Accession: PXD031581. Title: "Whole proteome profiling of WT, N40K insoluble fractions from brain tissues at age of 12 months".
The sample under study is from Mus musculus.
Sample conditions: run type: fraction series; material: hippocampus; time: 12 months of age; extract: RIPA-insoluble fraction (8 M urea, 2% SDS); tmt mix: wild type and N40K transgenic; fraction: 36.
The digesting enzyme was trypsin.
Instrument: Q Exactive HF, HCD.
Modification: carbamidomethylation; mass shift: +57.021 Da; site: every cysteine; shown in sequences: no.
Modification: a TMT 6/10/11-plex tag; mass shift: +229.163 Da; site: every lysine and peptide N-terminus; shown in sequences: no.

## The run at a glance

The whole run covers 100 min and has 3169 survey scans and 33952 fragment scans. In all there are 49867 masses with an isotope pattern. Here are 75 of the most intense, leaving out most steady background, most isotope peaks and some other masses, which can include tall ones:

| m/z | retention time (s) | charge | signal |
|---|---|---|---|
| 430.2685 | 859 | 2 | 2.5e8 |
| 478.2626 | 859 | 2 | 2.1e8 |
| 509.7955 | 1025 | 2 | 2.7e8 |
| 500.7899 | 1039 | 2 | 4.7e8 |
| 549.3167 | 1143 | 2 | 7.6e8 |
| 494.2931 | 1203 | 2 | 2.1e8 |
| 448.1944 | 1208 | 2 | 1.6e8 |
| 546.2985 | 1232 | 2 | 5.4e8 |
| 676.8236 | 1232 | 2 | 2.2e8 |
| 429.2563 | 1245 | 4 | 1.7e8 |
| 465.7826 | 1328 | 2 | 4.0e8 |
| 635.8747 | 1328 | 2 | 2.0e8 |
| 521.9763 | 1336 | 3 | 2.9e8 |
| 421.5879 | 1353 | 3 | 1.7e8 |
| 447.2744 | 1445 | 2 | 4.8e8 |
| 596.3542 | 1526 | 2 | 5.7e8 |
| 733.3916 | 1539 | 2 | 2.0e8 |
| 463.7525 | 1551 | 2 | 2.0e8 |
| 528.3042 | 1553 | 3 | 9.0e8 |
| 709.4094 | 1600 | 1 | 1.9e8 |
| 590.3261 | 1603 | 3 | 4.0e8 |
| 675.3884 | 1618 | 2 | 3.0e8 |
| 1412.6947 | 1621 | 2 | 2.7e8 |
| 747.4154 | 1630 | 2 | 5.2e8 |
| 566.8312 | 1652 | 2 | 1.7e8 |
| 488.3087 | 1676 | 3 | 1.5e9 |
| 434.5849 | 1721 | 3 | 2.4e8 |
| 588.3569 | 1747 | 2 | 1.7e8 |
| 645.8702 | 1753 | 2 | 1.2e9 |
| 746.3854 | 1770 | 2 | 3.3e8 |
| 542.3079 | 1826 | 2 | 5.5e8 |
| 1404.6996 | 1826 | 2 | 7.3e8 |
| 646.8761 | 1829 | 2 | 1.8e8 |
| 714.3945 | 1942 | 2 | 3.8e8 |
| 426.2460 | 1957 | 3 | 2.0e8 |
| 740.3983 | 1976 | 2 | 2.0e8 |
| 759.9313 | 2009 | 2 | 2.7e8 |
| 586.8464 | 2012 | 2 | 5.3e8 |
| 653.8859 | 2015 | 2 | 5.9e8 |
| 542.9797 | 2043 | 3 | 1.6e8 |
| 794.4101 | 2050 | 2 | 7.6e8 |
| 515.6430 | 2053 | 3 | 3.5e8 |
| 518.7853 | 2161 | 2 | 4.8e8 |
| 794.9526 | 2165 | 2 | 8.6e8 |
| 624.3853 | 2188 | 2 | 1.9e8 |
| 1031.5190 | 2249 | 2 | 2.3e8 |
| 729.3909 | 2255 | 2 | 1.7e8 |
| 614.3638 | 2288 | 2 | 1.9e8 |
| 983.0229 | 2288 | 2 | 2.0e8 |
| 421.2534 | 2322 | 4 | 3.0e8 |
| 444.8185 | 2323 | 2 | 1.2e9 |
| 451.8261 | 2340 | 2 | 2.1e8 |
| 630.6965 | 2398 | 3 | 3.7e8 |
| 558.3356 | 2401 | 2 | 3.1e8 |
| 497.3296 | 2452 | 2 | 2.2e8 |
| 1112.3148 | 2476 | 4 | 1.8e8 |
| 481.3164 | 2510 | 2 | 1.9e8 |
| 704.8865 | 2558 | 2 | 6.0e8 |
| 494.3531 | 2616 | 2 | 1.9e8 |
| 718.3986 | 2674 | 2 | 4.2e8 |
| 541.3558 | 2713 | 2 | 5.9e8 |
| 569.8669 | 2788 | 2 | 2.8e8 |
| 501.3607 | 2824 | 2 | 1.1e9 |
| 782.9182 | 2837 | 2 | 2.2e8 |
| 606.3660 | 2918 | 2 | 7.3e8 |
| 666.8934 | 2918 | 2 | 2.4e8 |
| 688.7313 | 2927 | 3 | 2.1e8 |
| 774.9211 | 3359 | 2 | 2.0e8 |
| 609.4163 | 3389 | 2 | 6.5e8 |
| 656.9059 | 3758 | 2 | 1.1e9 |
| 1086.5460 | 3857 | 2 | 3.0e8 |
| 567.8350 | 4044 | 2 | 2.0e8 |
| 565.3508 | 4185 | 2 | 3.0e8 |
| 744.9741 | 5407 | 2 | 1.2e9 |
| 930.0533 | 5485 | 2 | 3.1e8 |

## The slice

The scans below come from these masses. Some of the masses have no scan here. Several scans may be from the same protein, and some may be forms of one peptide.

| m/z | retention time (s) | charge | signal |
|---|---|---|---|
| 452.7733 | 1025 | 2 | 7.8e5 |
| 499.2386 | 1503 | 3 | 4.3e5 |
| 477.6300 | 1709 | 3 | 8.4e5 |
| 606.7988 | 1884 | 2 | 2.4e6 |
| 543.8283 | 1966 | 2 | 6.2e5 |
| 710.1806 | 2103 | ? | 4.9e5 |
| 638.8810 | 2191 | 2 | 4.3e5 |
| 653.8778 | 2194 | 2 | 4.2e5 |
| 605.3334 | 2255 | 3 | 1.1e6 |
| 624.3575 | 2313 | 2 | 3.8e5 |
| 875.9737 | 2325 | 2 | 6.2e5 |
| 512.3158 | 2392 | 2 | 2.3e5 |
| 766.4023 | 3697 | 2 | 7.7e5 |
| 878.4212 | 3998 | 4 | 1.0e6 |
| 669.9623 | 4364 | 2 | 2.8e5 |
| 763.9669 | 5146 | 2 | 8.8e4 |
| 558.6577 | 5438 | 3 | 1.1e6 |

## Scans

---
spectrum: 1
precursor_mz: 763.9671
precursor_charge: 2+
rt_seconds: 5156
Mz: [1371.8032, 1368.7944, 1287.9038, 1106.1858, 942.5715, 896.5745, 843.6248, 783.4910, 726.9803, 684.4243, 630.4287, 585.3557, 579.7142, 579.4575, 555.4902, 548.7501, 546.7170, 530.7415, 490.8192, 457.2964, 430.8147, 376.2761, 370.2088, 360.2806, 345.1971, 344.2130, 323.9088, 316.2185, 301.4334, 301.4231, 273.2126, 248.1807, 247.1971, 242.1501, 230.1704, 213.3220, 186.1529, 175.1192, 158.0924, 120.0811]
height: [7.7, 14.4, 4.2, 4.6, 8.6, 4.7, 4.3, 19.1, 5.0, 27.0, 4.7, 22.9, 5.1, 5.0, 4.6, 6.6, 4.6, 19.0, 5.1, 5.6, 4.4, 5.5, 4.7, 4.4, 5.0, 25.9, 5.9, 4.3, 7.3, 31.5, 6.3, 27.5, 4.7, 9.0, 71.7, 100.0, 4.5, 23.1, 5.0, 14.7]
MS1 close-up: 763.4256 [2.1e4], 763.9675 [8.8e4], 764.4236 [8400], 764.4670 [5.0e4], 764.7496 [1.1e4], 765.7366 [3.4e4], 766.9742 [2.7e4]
What it could be: {"NLQVVLQQLSR": 0.99}
Protein: Centriolin (Cntrl, A2AL36)
Labelled peaks:
| m/z | ion |
|---|---|
| 175.12 | y1 |
| 942.57 | y8 |
| 344.21 | b1 |
| 457.30 | b2 |
| 585.36 | b3 |
| 684.42 | b4 |
| 783.49 | b5 |
| 896.57 | b6 |
| 158.09 | y1-NH3 |
| 316.22 | a1 |
| 370.21 | internal LQQ |
| 230.17 | cleaved tag |

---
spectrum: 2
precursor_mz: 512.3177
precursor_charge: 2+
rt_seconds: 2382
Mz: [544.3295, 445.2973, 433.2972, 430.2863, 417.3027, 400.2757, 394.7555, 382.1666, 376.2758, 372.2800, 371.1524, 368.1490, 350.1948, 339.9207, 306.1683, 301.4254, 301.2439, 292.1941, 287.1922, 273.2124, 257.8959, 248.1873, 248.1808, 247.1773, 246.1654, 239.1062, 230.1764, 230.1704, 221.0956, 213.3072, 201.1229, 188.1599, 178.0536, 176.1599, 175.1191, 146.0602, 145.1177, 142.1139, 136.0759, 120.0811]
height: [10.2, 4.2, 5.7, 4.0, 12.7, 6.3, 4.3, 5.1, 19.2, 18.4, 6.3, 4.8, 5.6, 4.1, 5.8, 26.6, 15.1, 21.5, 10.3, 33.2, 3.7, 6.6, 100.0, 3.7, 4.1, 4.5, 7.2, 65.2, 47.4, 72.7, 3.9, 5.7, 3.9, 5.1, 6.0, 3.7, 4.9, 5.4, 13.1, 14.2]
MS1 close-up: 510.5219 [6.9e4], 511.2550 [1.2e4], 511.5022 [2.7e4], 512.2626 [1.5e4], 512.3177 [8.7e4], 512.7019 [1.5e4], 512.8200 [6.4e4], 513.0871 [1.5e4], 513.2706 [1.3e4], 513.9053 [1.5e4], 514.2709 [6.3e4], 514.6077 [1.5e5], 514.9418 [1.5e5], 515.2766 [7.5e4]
What it could be: no peptide assigned

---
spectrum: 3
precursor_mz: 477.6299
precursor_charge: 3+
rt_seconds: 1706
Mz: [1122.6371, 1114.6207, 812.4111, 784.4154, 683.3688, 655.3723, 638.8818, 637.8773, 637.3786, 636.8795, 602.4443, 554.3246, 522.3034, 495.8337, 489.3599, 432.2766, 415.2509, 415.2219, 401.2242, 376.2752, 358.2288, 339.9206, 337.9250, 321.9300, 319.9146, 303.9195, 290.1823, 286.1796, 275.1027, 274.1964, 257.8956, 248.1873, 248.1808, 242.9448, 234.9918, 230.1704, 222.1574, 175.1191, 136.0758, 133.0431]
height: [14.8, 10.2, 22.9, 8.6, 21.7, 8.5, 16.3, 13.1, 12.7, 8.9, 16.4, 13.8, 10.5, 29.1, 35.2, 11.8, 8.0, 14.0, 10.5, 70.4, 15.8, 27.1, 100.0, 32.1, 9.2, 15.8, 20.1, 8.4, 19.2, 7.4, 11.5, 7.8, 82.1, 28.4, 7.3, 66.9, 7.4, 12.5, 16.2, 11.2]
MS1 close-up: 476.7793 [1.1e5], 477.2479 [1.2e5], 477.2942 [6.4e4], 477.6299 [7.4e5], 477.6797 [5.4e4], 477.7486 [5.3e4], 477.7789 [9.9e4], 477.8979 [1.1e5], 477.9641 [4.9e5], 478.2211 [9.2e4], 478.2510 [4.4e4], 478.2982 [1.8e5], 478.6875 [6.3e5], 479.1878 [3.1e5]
What it could be: {"QGREELIK": 0.99}
Protein: Phosphatase and actin regulator 3 (Phactr3, Q8BYK5)
Labelled peaks:
| m/z | ion |
|---|---|
| 376.28 | y1 |
| 489.36 | y2 |
| 602.44 | y3 |
| 358.23 | b1 |
| 415.25 | b2 |
| 286.18 | b3(2+) |
| 415.22 | b5(2+) |
| 554.32 | b3-NH3 |
| 683.37 | b4-NH3 |
| 812.41 | b5-NH3 |
| 230.17 | cleaved tag |

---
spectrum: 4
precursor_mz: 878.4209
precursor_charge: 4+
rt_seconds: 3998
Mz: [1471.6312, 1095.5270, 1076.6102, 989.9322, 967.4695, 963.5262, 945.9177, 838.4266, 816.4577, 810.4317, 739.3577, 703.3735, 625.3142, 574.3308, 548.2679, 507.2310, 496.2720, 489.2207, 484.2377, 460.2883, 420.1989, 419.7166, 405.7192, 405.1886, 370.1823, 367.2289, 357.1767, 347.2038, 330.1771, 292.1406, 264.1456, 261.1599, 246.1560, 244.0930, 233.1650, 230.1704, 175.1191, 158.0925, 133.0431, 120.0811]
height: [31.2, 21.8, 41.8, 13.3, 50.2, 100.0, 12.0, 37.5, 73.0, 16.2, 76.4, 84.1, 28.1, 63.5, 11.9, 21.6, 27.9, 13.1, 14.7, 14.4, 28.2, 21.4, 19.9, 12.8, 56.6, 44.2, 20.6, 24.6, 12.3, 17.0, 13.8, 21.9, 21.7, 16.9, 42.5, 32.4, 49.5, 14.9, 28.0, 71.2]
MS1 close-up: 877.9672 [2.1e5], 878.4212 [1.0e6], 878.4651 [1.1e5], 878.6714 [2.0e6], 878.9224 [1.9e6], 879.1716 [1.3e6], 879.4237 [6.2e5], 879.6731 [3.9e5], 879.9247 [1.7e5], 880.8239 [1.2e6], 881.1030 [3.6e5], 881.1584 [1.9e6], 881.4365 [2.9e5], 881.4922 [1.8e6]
What it could be: {"HEENVEQSCEPGHQSPSCILFIENLTAR": 0.99}
Protein: Semaphorin-7A (Sema7a, Q9QUR8)
Labelled peaks:
| m/z | ion |
|---|---|
| 175.12 | y1 |
| 246.16 | y2 |
| 347.20 | y3 |
| 460.29 | y4 |
| 574.33 | y5 |
| 703.37 | y6 |
| 816.46 | y7 |
| 963.53 | y8 |
| 1076.61 | y9 |
| 367.23 | b1 |
| 496.27 | b2 |
| 625.31 | b3 |
| 739.36 | b4 |
| 370.18 | b4(2+) |
| 838.43 | b5 |
| 419.72 | b5(2+) |
| 967.47 | b6 |
| 484.24 | b6(2+) |
| 1095.53 | b7 |
| 548.27 | b7(2+) |
| 1471.63 | b10 |
| 945.92 | b14(2+) |
| 158.09 | y1-NH3 |
| 330.18 | y3-NH3 |
| 810.43 | a5 |
| 233.17 | internal LF-CO |
| 244.09 | internal EN |
| 261.16 | internal LF |
| 292.14 | internal PGH |
| 357.18 | internal VEQ |
| 420.20 | internal PGHQ |
| 507.23 | internal PGHQS |
| 120.08 | imm(F) |
| 133.04 | imm(C(cam)) |
| 230.17 | cleaved tag |

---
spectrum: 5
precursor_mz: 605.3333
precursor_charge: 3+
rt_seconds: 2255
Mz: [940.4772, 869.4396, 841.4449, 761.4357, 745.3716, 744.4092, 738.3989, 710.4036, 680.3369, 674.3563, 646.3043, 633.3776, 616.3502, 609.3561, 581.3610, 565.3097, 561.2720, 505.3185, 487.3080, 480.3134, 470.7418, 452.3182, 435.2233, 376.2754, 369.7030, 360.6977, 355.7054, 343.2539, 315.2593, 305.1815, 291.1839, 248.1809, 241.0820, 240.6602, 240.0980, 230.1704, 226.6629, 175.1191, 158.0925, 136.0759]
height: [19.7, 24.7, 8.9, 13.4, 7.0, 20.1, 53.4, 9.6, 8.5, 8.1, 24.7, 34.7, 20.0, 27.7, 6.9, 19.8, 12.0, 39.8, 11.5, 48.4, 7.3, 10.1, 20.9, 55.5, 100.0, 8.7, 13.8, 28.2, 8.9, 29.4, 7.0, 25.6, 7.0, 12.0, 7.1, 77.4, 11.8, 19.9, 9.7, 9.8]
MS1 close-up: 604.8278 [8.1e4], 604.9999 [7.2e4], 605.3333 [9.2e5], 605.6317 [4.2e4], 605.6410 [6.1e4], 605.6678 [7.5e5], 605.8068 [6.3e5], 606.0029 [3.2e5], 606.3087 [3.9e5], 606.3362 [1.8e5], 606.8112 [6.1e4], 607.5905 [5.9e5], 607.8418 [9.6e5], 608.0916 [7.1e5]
What it could be: {"LHEEMALQQEK": 0.99}
Protein: Centriolin (Cntrl, A2AL36)
Labelled peaks:
| m/z | ion |
|---|---|
| 376.28 | y1 |
| 505.32 | y2 |
| 633.38 | y3 |
| 761.44 | y4 |
| 343.25 | b1 |
| 480.31 | b2 |
| 240.66 | b2(2+) |
| 609.36 | b3 |
| 305.18 | b3(2+) |
| 738.40 | b4 |
| 369.70 | b4(2+) |
| 869.44 | b5 |
| 435.22 | b5(2+) |
| 940.48 | b6 |
| 470.74 | b6(2+) |
| 487.31 | y2-H2O |
| 616.35 | y3-NH3 |
| 744.41 | y4-NH3 |
| 360.70 | b4-H2O(2+) |
| 315.26 | a1 |
| 452.32 | a2 |
| 581.36 | a3 |
| 710.40 | a4 |
| 841.44 | a5 |
| 230.17 | cleaved tag |

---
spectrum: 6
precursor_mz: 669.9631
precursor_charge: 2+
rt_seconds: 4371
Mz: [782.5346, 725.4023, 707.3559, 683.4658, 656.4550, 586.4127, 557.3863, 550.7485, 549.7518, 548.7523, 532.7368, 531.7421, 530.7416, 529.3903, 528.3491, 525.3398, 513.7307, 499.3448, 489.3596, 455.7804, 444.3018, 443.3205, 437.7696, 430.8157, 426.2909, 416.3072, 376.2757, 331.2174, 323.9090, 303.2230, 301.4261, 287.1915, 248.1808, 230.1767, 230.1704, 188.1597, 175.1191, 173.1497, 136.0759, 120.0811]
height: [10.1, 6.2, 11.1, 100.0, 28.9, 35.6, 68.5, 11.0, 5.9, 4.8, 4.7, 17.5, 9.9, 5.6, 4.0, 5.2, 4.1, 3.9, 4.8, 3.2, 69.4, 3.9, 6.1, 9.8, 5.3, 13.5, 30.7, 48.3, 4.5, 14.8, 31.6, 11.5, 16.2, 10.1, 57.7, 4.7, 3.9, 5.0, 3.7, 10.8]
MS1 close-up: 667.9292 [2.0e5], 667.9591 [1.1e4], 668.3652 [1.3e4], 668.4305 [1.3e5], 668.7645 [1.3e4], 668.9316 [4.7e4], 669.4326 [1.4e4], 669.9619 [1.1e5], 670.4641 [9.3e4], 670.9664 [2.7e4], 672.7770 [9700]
What it could be: {"TIIVPPLK": 0.99}
Protein: Homeodomain-interacting protein kinase 1 (Hipk1, O88904) (or a close relative)
Labelled peaks:
| m/z | ion |
|---|---|
| 376.28 | y1 |
| 489.36 | y2 |
| 586.41 | y3 |
| 683.47 | y4 |
| 782.53 | y5 |
| 331.22 | b1 |
| 444.30 | b2 |
| 557.39 | b3 |
| 656.46 | b4 |
| 426.29 | b2-H2O |
| 303.22 | a1 |
| 416.31 | a2 |
| 529.39 | a3 |
| 230.17 | cleaved tag |

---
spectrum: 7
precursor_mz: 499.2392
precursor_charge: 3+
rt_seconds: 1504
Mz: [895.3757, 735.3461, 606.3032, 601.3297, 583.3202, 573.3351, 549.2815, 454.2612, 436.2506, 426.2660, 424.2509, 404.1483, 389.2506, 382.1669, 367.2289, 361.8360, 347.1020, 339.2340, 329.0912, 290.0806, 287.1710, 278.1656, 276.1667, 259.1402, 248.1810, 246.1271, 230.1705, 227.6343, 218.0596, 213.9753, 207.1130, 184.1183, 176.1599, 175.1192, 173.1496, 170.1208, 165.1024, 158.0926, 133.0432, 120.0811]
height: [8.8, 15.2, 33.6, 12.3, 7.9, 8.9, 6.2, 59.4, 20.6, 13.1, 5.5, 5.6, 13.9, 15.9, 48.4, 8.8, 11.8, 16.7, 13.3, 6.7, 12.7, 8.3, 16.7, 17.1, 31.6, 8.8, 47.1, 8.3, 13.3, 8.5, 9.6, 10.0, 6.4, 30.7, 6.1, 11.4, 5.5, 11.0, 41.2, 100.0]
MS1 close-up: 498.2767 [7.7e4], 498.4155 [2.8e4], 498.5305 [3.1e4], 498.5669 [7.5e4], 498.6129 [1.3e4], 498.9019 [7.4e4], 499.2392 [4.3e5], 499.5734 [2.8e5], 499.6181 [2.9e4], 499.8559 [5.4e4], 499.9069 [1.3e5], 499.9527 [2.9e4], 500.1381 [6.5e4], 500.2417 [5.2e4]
What it could be: {"HSFCEGCITR": 0.99}
Protein: Probable E3 ubiquitin-protein ligase DTX3 (Dtx3, Q80V91)
Labelled peaks:
| m/z | ion |
|---|---|
| 175.12 | y1 |
| 276.17 | y2 |
| 389.25 | y3 |
| 549.28 | y4 |
| 606.30 | y5 |
| 735.35 | y6 |
| 895.38 | y7 |
| 367.23 | b1 |
| 184.12 | b1(2+) |
| 454.26 | b2 |
| 227.63 | b2(2+) |
| 601.33 | b3 |
| 158.09 | y1-NH3 |
| 259.14 | y2-NH3 |
| 436.25 | b2-H2O |
| 583.32 | b3-H2O |
| 339.23 | a1 |
| 426.27 | a2 |
| 573.34 | a3 |
| 218.06 | internal GC |
| 290.08 | internal CE |
| 329.09 | internal CEG-H2O |
| 347.10 | internal CEG |
| 120.08 | imm(F) |
| 133.04 | imm(C(cam)) |
| 230.17 | cleaved tag |

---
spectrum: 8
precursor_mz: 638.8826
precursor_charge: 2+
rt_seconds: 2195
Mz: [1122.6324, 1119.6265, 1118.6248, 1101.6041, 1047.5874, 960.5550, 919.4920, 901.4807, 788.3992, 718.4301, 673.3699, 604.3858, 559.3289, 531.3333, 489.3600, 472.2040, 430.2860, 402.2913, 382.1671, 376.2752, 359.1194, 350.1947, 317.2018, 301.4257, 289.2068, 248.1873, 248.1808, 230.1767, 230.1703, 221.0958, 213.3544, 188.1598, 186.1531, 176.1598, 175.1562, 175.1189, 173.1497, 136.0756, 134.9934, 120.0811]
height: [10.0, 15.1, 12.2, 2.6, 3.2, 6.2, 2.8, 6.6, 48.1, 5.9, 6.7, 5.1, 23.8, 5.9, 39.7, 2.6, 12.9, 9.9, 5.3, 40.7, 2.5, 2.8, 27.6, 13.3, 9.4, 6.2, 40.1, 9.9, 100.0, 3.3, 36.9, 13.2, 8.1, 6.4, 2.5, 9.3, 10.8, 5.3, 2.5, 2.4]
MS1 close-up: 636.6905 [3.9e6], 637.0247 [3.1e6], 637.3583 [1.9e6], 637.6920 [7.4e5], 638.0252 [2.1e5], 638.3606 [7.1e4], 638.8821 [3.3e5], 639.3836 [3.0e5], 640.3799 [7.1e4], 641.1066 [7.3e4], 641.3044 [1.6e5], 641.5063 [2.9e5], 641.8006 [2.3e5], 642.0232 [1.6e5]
What it could be: {"VTENDLK": 0.95}
Protein: Predicted gene 5591 (Gm5591, Q8CDK1)
Labelled peaks:
| m/z | ion |
|---|---|
| 376.28 | y1 |
| 489.36 | y2 |
| 604.39 | y3 |
| 718.43 | y4 |
| 430.29 | b2 |
| 559.33 | b3 |
| 673.37 | b4 |
| 788.40 | b5 |
| 901.48 | b6 |
| 402.29 | a2 |
| 531.33 | a3 |
| 359.12 | internal END |
| 472.20 | internal ENDL |
| 230.17 | cleaved tag |

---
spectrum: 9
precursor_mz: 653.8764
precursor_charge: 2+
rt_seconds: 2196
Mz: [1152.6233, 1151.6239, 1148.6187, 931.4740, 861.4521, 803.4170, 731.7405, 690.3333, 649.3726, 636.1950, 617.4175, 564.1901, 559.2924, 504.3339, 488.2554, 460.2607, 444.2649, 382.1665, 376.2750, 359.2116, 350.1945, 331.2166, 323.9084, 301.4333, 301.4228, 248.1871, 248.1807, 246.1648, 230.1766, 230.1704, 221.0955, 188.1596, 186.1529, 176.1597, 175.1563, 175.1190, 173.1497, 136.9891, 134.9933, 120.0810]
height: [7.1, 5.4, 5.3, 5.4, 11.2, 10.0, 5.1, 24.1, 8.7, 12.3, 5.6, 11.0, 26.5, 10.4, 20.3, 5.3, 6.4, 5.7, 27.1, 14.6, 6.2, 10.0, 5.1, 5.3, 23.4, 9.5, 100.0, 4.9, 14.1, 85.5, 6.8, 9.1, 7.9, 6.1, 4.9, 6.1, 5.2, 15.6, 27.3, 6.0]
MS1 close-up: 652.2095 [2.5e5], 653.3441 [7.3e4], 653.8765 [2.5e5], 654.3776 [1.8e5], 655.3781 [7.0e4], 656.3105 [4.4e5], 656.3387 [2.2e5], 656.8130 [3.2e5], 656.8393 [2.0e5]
What it could be: {"EEAMLQK": 0.99}
Protein: Centriolin (Cntrl, A2AL36)
Labelled peaks:
| m/z | ion |
|---|---|
| 376.28 | y1 |
| 504.33 | y2 |
| 617.42 | y3 |
| 359.21 | b1 |
| 488.26 | b2 |
| 559.29 | b3 |
| 690.33 | b4 |
| 803.42 | b5 |
| 931.47 | b6 |
| 331.22 | a1 |
| 460.26 | a2 |
| 230.17 | cleaved tag |

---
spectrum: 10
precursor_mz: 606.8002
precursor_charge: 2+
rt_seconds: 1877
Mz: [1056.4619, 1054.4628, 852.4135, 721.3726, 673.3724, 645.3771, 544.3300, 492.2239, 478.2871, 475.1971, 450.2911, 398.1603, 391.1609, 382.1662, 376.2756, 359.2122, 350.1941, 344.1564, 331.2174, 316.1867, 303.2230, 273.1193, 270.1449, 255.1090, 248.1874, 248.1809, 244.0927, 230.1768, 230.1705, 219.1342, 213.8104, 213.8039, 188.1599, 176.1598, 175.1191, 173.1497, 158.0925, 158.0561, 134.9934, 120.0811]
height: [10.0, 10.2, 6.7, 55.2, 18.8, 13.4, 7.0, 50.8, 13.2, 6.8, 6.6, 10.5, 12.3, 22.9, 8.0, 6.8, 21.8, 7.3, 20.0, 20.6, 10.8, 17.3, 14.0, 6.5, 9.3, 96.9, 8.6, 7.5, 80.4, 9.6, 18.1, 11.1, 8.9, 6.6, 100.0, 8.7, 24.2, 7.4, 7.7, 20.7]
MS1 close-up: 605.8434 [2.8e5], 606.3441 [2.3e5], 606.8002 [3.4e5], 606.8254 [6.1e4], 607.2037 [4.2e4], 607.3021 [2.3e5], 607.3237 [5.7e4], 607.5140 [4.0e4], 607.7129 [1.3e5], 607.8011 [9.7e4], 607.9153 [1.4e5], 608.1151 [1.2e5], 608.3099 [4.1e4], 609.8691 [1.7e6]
What it could be: {"TFQDMADR": 0.99}
Protein: Exocyst complex component 4 (Exoc4, O35382)
Labelled peaks:
| m/z | ion |
|---|---|
| 175.12 | y1 |
| 492.22 | y4 |
| 331.22 | b1 |
| 478.29 | b2 |
| 721.37 | b4 |
| 852.41 | b5 |
| 158.09 | y1-NH3 |
| 273.12 | y2-NH3 |
| 344.16 | y3-NH3 |
| 475.20 | y4-NH3 |
| 303.22 | a1 |
| 450.29 | a2 |
| 244.09 | internal QD |
| 391.16 | internal FQD |
| 120.08 | imm(F) |
| 230.17 | cleaved tag |

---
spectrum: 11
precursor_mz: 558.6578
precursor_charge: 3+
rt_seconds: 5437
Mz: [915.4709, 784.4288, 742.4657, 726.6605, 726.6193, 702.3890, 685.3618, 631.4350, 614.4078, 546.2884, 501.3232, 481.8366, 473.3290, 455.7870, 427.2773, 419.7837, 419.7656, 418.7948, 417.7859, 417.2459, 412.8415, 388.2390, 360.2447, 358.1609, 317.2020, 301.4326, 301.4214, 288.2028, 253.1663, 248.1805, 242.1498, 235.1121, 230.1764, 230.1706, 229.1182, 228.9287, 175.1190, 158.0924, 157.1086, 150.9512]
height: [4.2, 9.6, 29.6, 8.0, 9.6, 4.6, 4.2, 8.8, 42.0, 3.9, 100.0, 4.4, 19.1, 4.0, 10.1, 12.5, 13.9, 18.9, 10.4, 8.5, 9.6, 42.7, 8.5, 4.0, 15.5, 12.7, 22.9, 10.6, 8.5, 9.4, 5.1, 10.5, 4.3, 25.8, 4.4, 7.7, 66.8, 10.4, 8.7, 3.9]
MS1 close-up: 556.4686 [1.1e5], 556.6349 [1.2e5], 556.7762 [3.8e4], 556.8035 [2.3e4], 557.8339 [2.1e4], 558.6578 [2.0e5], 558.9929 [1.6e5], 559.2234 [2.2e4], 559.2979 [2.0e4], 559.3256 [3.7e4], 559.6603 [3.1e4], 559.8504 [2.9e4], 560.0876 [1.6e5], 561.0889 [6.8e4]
What it could be: {"SALLQMVEELRR": 0.99}
Protein: TBC1 domain family member 1 (Tbc1d1, Q60949)
Labelled peaks:
| m/z | ion |
|---|---|
| 175.12 | y1 |
| 702.39 | y5 |
| 317.20 | b1 |
| 388.24 | b2 |
| 501.32 | b3 |
| 614.41 | b4 |
| 742.47 | b5 |
| 157.11 | y1-H2O |
| 158.09 | y1-NH3 |
| 427.28 | y3-NH3 |
| 685.36 | y5-NH3 |
| 784.43 | y6-NH3 |
| 915.47 | y7-NH3 |
| 360.24 | a2 |
| 473.33 | a3 |
| 229.12 | internal VE |
| 242.15 | internal LQ |
| 358.16 | internal VEE |
| 230.17 | cleaved tag |

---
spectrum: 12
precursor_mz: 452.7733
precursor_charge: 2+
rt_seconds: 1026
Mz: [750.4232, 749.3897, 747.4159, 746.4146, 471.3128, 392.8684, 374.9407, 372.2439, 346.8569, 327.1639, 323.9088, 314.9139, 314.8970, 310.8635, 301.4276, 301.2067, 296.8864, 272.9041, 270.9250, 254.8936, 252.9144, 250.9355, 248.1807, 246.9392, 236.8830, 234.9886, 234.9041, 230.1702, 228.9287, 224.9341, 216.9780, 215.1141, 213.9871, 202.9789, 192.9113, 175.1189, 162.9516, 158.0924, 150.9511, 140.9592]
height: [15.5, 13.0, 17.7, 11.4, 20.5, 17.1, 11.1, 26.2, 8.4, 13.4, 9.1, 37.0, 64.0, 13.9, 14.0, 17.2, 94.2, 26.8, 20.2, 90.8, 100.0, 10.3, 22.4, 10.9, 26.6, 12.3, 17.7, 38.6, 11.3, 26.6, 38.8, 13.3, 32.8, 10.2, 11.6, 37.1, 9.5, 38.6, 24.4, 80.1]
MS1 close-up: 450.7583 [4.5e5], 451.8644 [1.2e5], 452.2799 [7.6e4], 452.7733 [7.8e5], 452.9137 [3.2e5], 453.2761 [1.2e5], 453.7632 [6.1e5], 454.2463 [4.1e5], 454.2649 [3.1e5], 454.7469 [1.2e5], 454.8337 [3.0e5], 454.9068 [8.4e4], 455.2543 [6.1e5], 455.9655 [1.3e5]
What it could be: {"AAVTTGR": 0.90}
Protein: Perlecan (heparan sulfate proteoglycan 2) (Hspg2, A0A571BD72)
Labelled peaks:
| m/z | ion |
|---|---|
| 175.12 | y1 |
| 301.21 | b1 |
| 372.24 | b2 |
| 471.31 | b3 |
| 158.09 | y1-NH3 |
| 215.11 | y2-NH3 |
| 230.17 | cleaved tag |

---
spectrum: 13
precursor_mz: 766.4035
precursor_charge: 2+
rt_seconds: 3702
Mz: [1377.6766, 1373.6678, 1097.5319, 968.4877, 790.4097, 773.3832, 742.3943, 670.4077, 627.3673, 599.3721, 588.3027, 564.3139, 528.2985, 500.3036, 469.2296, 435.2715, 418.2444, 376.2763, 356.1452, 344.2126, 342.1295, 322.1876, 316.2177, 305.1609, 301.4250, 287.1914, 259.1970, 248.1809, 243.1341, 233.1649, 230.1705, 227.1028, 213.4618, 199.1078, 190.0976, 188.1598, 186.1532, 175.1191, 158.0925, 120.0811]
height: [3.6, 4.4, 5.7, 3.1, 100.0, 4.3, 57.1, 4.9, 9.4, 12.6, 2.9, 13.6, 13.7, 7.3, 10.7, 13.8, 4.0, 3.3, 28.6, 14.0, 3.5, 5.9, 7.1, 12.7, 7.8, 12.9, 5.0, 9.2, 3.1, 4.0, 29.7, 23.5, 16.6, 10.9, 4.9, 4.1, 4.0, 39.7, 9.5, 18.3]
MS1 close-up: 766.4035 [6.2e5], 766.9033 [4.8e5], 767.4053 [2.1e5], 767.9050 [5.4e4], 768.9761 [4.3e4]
What it could be: {"GGPSVDPEELFR": 0.99}
Protein: DnaJ homolog subfamily A member 3, mitochondrial (Dnaja3, Q99M87)
Labelled peaks:
| m/z | ion |
|---|---|
| 175.12 | y1 |
| 322.19 | y2 |
| 435.27 | y3 |
| 564.31 | y4 |
| 790.41 | y6 |
| 287.19 | b1 |
| 344.21 | b2 |
| 528.30 | b4 |
| 627.37 | b5 |
| 742.39 | b6 |
| 968.49 | b8 |
| 1097.53 | b9 |
| 158.09 | y1-NH3 |
| 305.16 | y2-NH3 |
| 418.24 | y3-NH3 |
| 773.38 | y6-NH3 |
| 259.20 | a1 |
| 316.22 | a2 |
| 500.30 | a4 |
| 599.37 | a5 |
| 199.11 | internal PE-CO |
| 227.10 | internal PE |
| 243.13 | internal EL |
| 342.13 | internal DPE |
| 356.15 | internal PEE |
| 469.23 | internal PEEL |
| 120.08 | imm(F) |
| 230.17 | cleaved tag |

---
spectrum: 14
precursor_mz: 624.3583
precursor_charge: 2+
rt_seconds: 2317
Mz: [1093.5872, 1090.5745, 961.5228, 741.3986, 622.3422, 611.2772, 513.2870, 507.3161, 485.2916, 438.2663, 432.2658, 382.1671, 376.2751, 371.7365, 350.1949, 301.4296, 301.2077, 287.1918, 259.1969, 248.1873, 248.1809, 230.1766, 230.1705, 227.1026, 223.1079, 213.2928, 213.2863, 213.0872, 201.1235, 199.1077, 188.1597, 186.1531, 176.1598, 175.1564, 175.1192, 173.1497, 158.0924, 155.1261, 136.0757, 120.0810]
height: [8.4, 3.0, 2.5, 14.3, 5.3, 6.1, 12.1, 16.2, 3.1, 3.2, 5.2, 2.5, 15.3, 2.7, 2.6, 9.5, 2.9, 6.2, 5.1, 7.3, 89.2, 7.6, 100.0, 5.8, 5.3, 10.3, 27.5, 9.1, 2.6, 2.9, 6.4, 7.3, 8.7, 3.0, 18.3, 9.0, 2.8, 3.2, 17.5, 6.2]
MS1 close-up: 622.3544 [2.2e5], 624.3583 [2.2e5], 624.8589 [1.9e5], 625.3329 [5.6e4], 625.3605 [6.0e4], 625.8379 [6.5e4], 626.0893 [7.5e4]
What it could be: {"GPEIDMK": 0.98}
Protein: AHNAK nucleoprotein (Ahnak, E9Q616)
Labelled peaks:
| m/z | ion |
|---|---|
| 376.28 | y1 |
| 507.32 | y2 |
| 622.34 | y3 |
| 961.52 | y6 |
| 287.19 | b1 |
| 513.29 | b3 |
| 741.40 | b5 |
| 259.20 | a1 |
| 485.29 | a3 |
| 230.17 | cleaved tag |

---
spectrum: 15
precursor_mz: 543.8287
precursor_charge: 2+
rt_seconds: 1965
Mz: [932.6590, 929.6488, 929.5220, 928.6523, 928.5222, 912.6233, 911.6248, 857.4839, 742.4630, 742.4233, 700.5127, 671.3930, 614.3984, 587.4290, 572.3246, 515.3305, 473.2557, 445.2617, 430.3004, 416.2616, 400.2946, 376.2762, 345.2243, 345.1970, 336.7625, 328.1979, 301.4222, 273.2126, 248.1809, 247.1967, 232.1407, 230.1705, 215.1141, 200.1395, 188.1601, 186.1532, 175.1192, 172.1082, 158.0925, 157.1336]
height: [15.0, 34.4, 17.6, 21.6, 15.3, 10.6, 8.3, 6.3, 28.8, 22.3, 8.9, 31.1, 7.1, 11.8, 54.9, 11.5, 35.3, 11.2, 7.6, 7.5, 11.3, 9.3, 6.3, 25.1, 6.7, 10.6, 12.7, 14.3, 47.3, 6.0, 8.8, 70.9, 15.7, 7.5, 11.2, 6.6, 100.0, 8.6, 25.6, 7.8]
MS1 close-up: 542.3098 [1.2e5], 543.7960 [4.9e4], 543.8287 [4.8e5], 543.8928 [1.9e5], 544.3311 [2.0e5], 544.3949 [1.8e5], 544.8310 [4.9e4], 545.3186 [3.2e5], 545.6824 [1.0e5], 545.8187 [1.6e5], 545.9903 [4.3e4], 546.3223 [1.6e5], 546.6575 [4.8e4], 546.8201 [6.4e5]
What it could be: {"DQVVALGR": 0.99}
Protein: Roundabout homolog 1 (Robo1, O89026)
Labelled peaks:
| m/z | ion |
|---|---|
| 175.12 | y1 |
| 232.14 | y2 |
| 345.22 | y3 |
| 416.26 | y4 |
| 515.33 | y5 |
| 614.40 | y6 |
| 742.46 | y7 |
| 345.20 | b1 |
| 473.26 | b2 |
| 572.32 | b3 |
| 671.39 | b4 |
| 742.42 | b5 |
| 158.09 | y1-NH3 |
| 215.11 | y2-NH3 |
| 328.20 | y3-NH3 |
| 445.26 | a2 |
| 230.17 | cleaved tag |

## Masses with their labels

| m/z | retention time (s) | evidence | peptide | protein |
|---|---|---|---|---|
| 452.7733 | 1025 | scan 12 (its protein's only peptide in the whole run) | AAVTTGR | Hspg2 (rests on one peptide) |
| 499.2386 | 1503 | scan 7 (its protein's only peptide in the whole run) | HSFCEGCITR | Dtx3 (rests on one peptide) |
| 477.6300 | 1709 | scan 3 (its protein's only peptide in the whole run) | QGREELIK | Phactr3 (rests on one peptide) |
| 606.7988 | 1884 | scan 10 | TFQDMADR | Exoc4 |
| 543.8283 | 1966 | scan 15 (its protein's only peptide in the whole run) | DQVVALGR | Robo1 (rests on one peptide) |
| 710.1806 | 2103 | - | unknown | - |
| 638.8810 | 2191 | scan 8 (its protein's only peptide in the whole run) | VTENDLK | Predicted gene 5591 (Q8CDK1) (rests on one peptide) |
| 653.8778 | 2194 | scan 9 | EEAMLQK | Cntrl |
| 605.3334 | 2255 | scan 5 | LHEEMALQQEK | Cntrl |
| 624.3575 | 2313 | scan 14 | GPEIDMK | Ahnak |
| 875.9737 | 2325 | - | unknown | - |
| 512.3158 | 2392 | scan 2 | unknown | - |
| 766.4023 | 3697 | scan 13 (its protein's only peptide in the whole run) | GGPSVDPEELFR | Dnaja3 (rests on one peptide) |
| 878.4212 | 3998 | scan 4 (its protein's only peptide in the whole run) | HEENVEQSCEPGHQSPSCILFIENLTAR | Sema7a (rests on one peptide) |
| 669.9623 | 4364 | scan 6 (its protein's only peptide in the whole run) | TIIVPPLK | Hipk1 (or a close relative) (rests on one peptide) |
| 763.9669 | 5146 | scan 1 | NLQVVLQQLSR | Cntrl |
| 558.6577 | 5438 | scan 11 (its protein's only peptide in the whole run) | SALLQMVEELRR | Tbc1d1 (rests on one peptide) |

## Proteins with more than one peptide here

- Scans 1, 5 and 9: 3 peptides of Centriolin (Cntrl, A2AL36). These scans cover residues 312-318, 869-879 and 1686-1696 of its 2334 residues.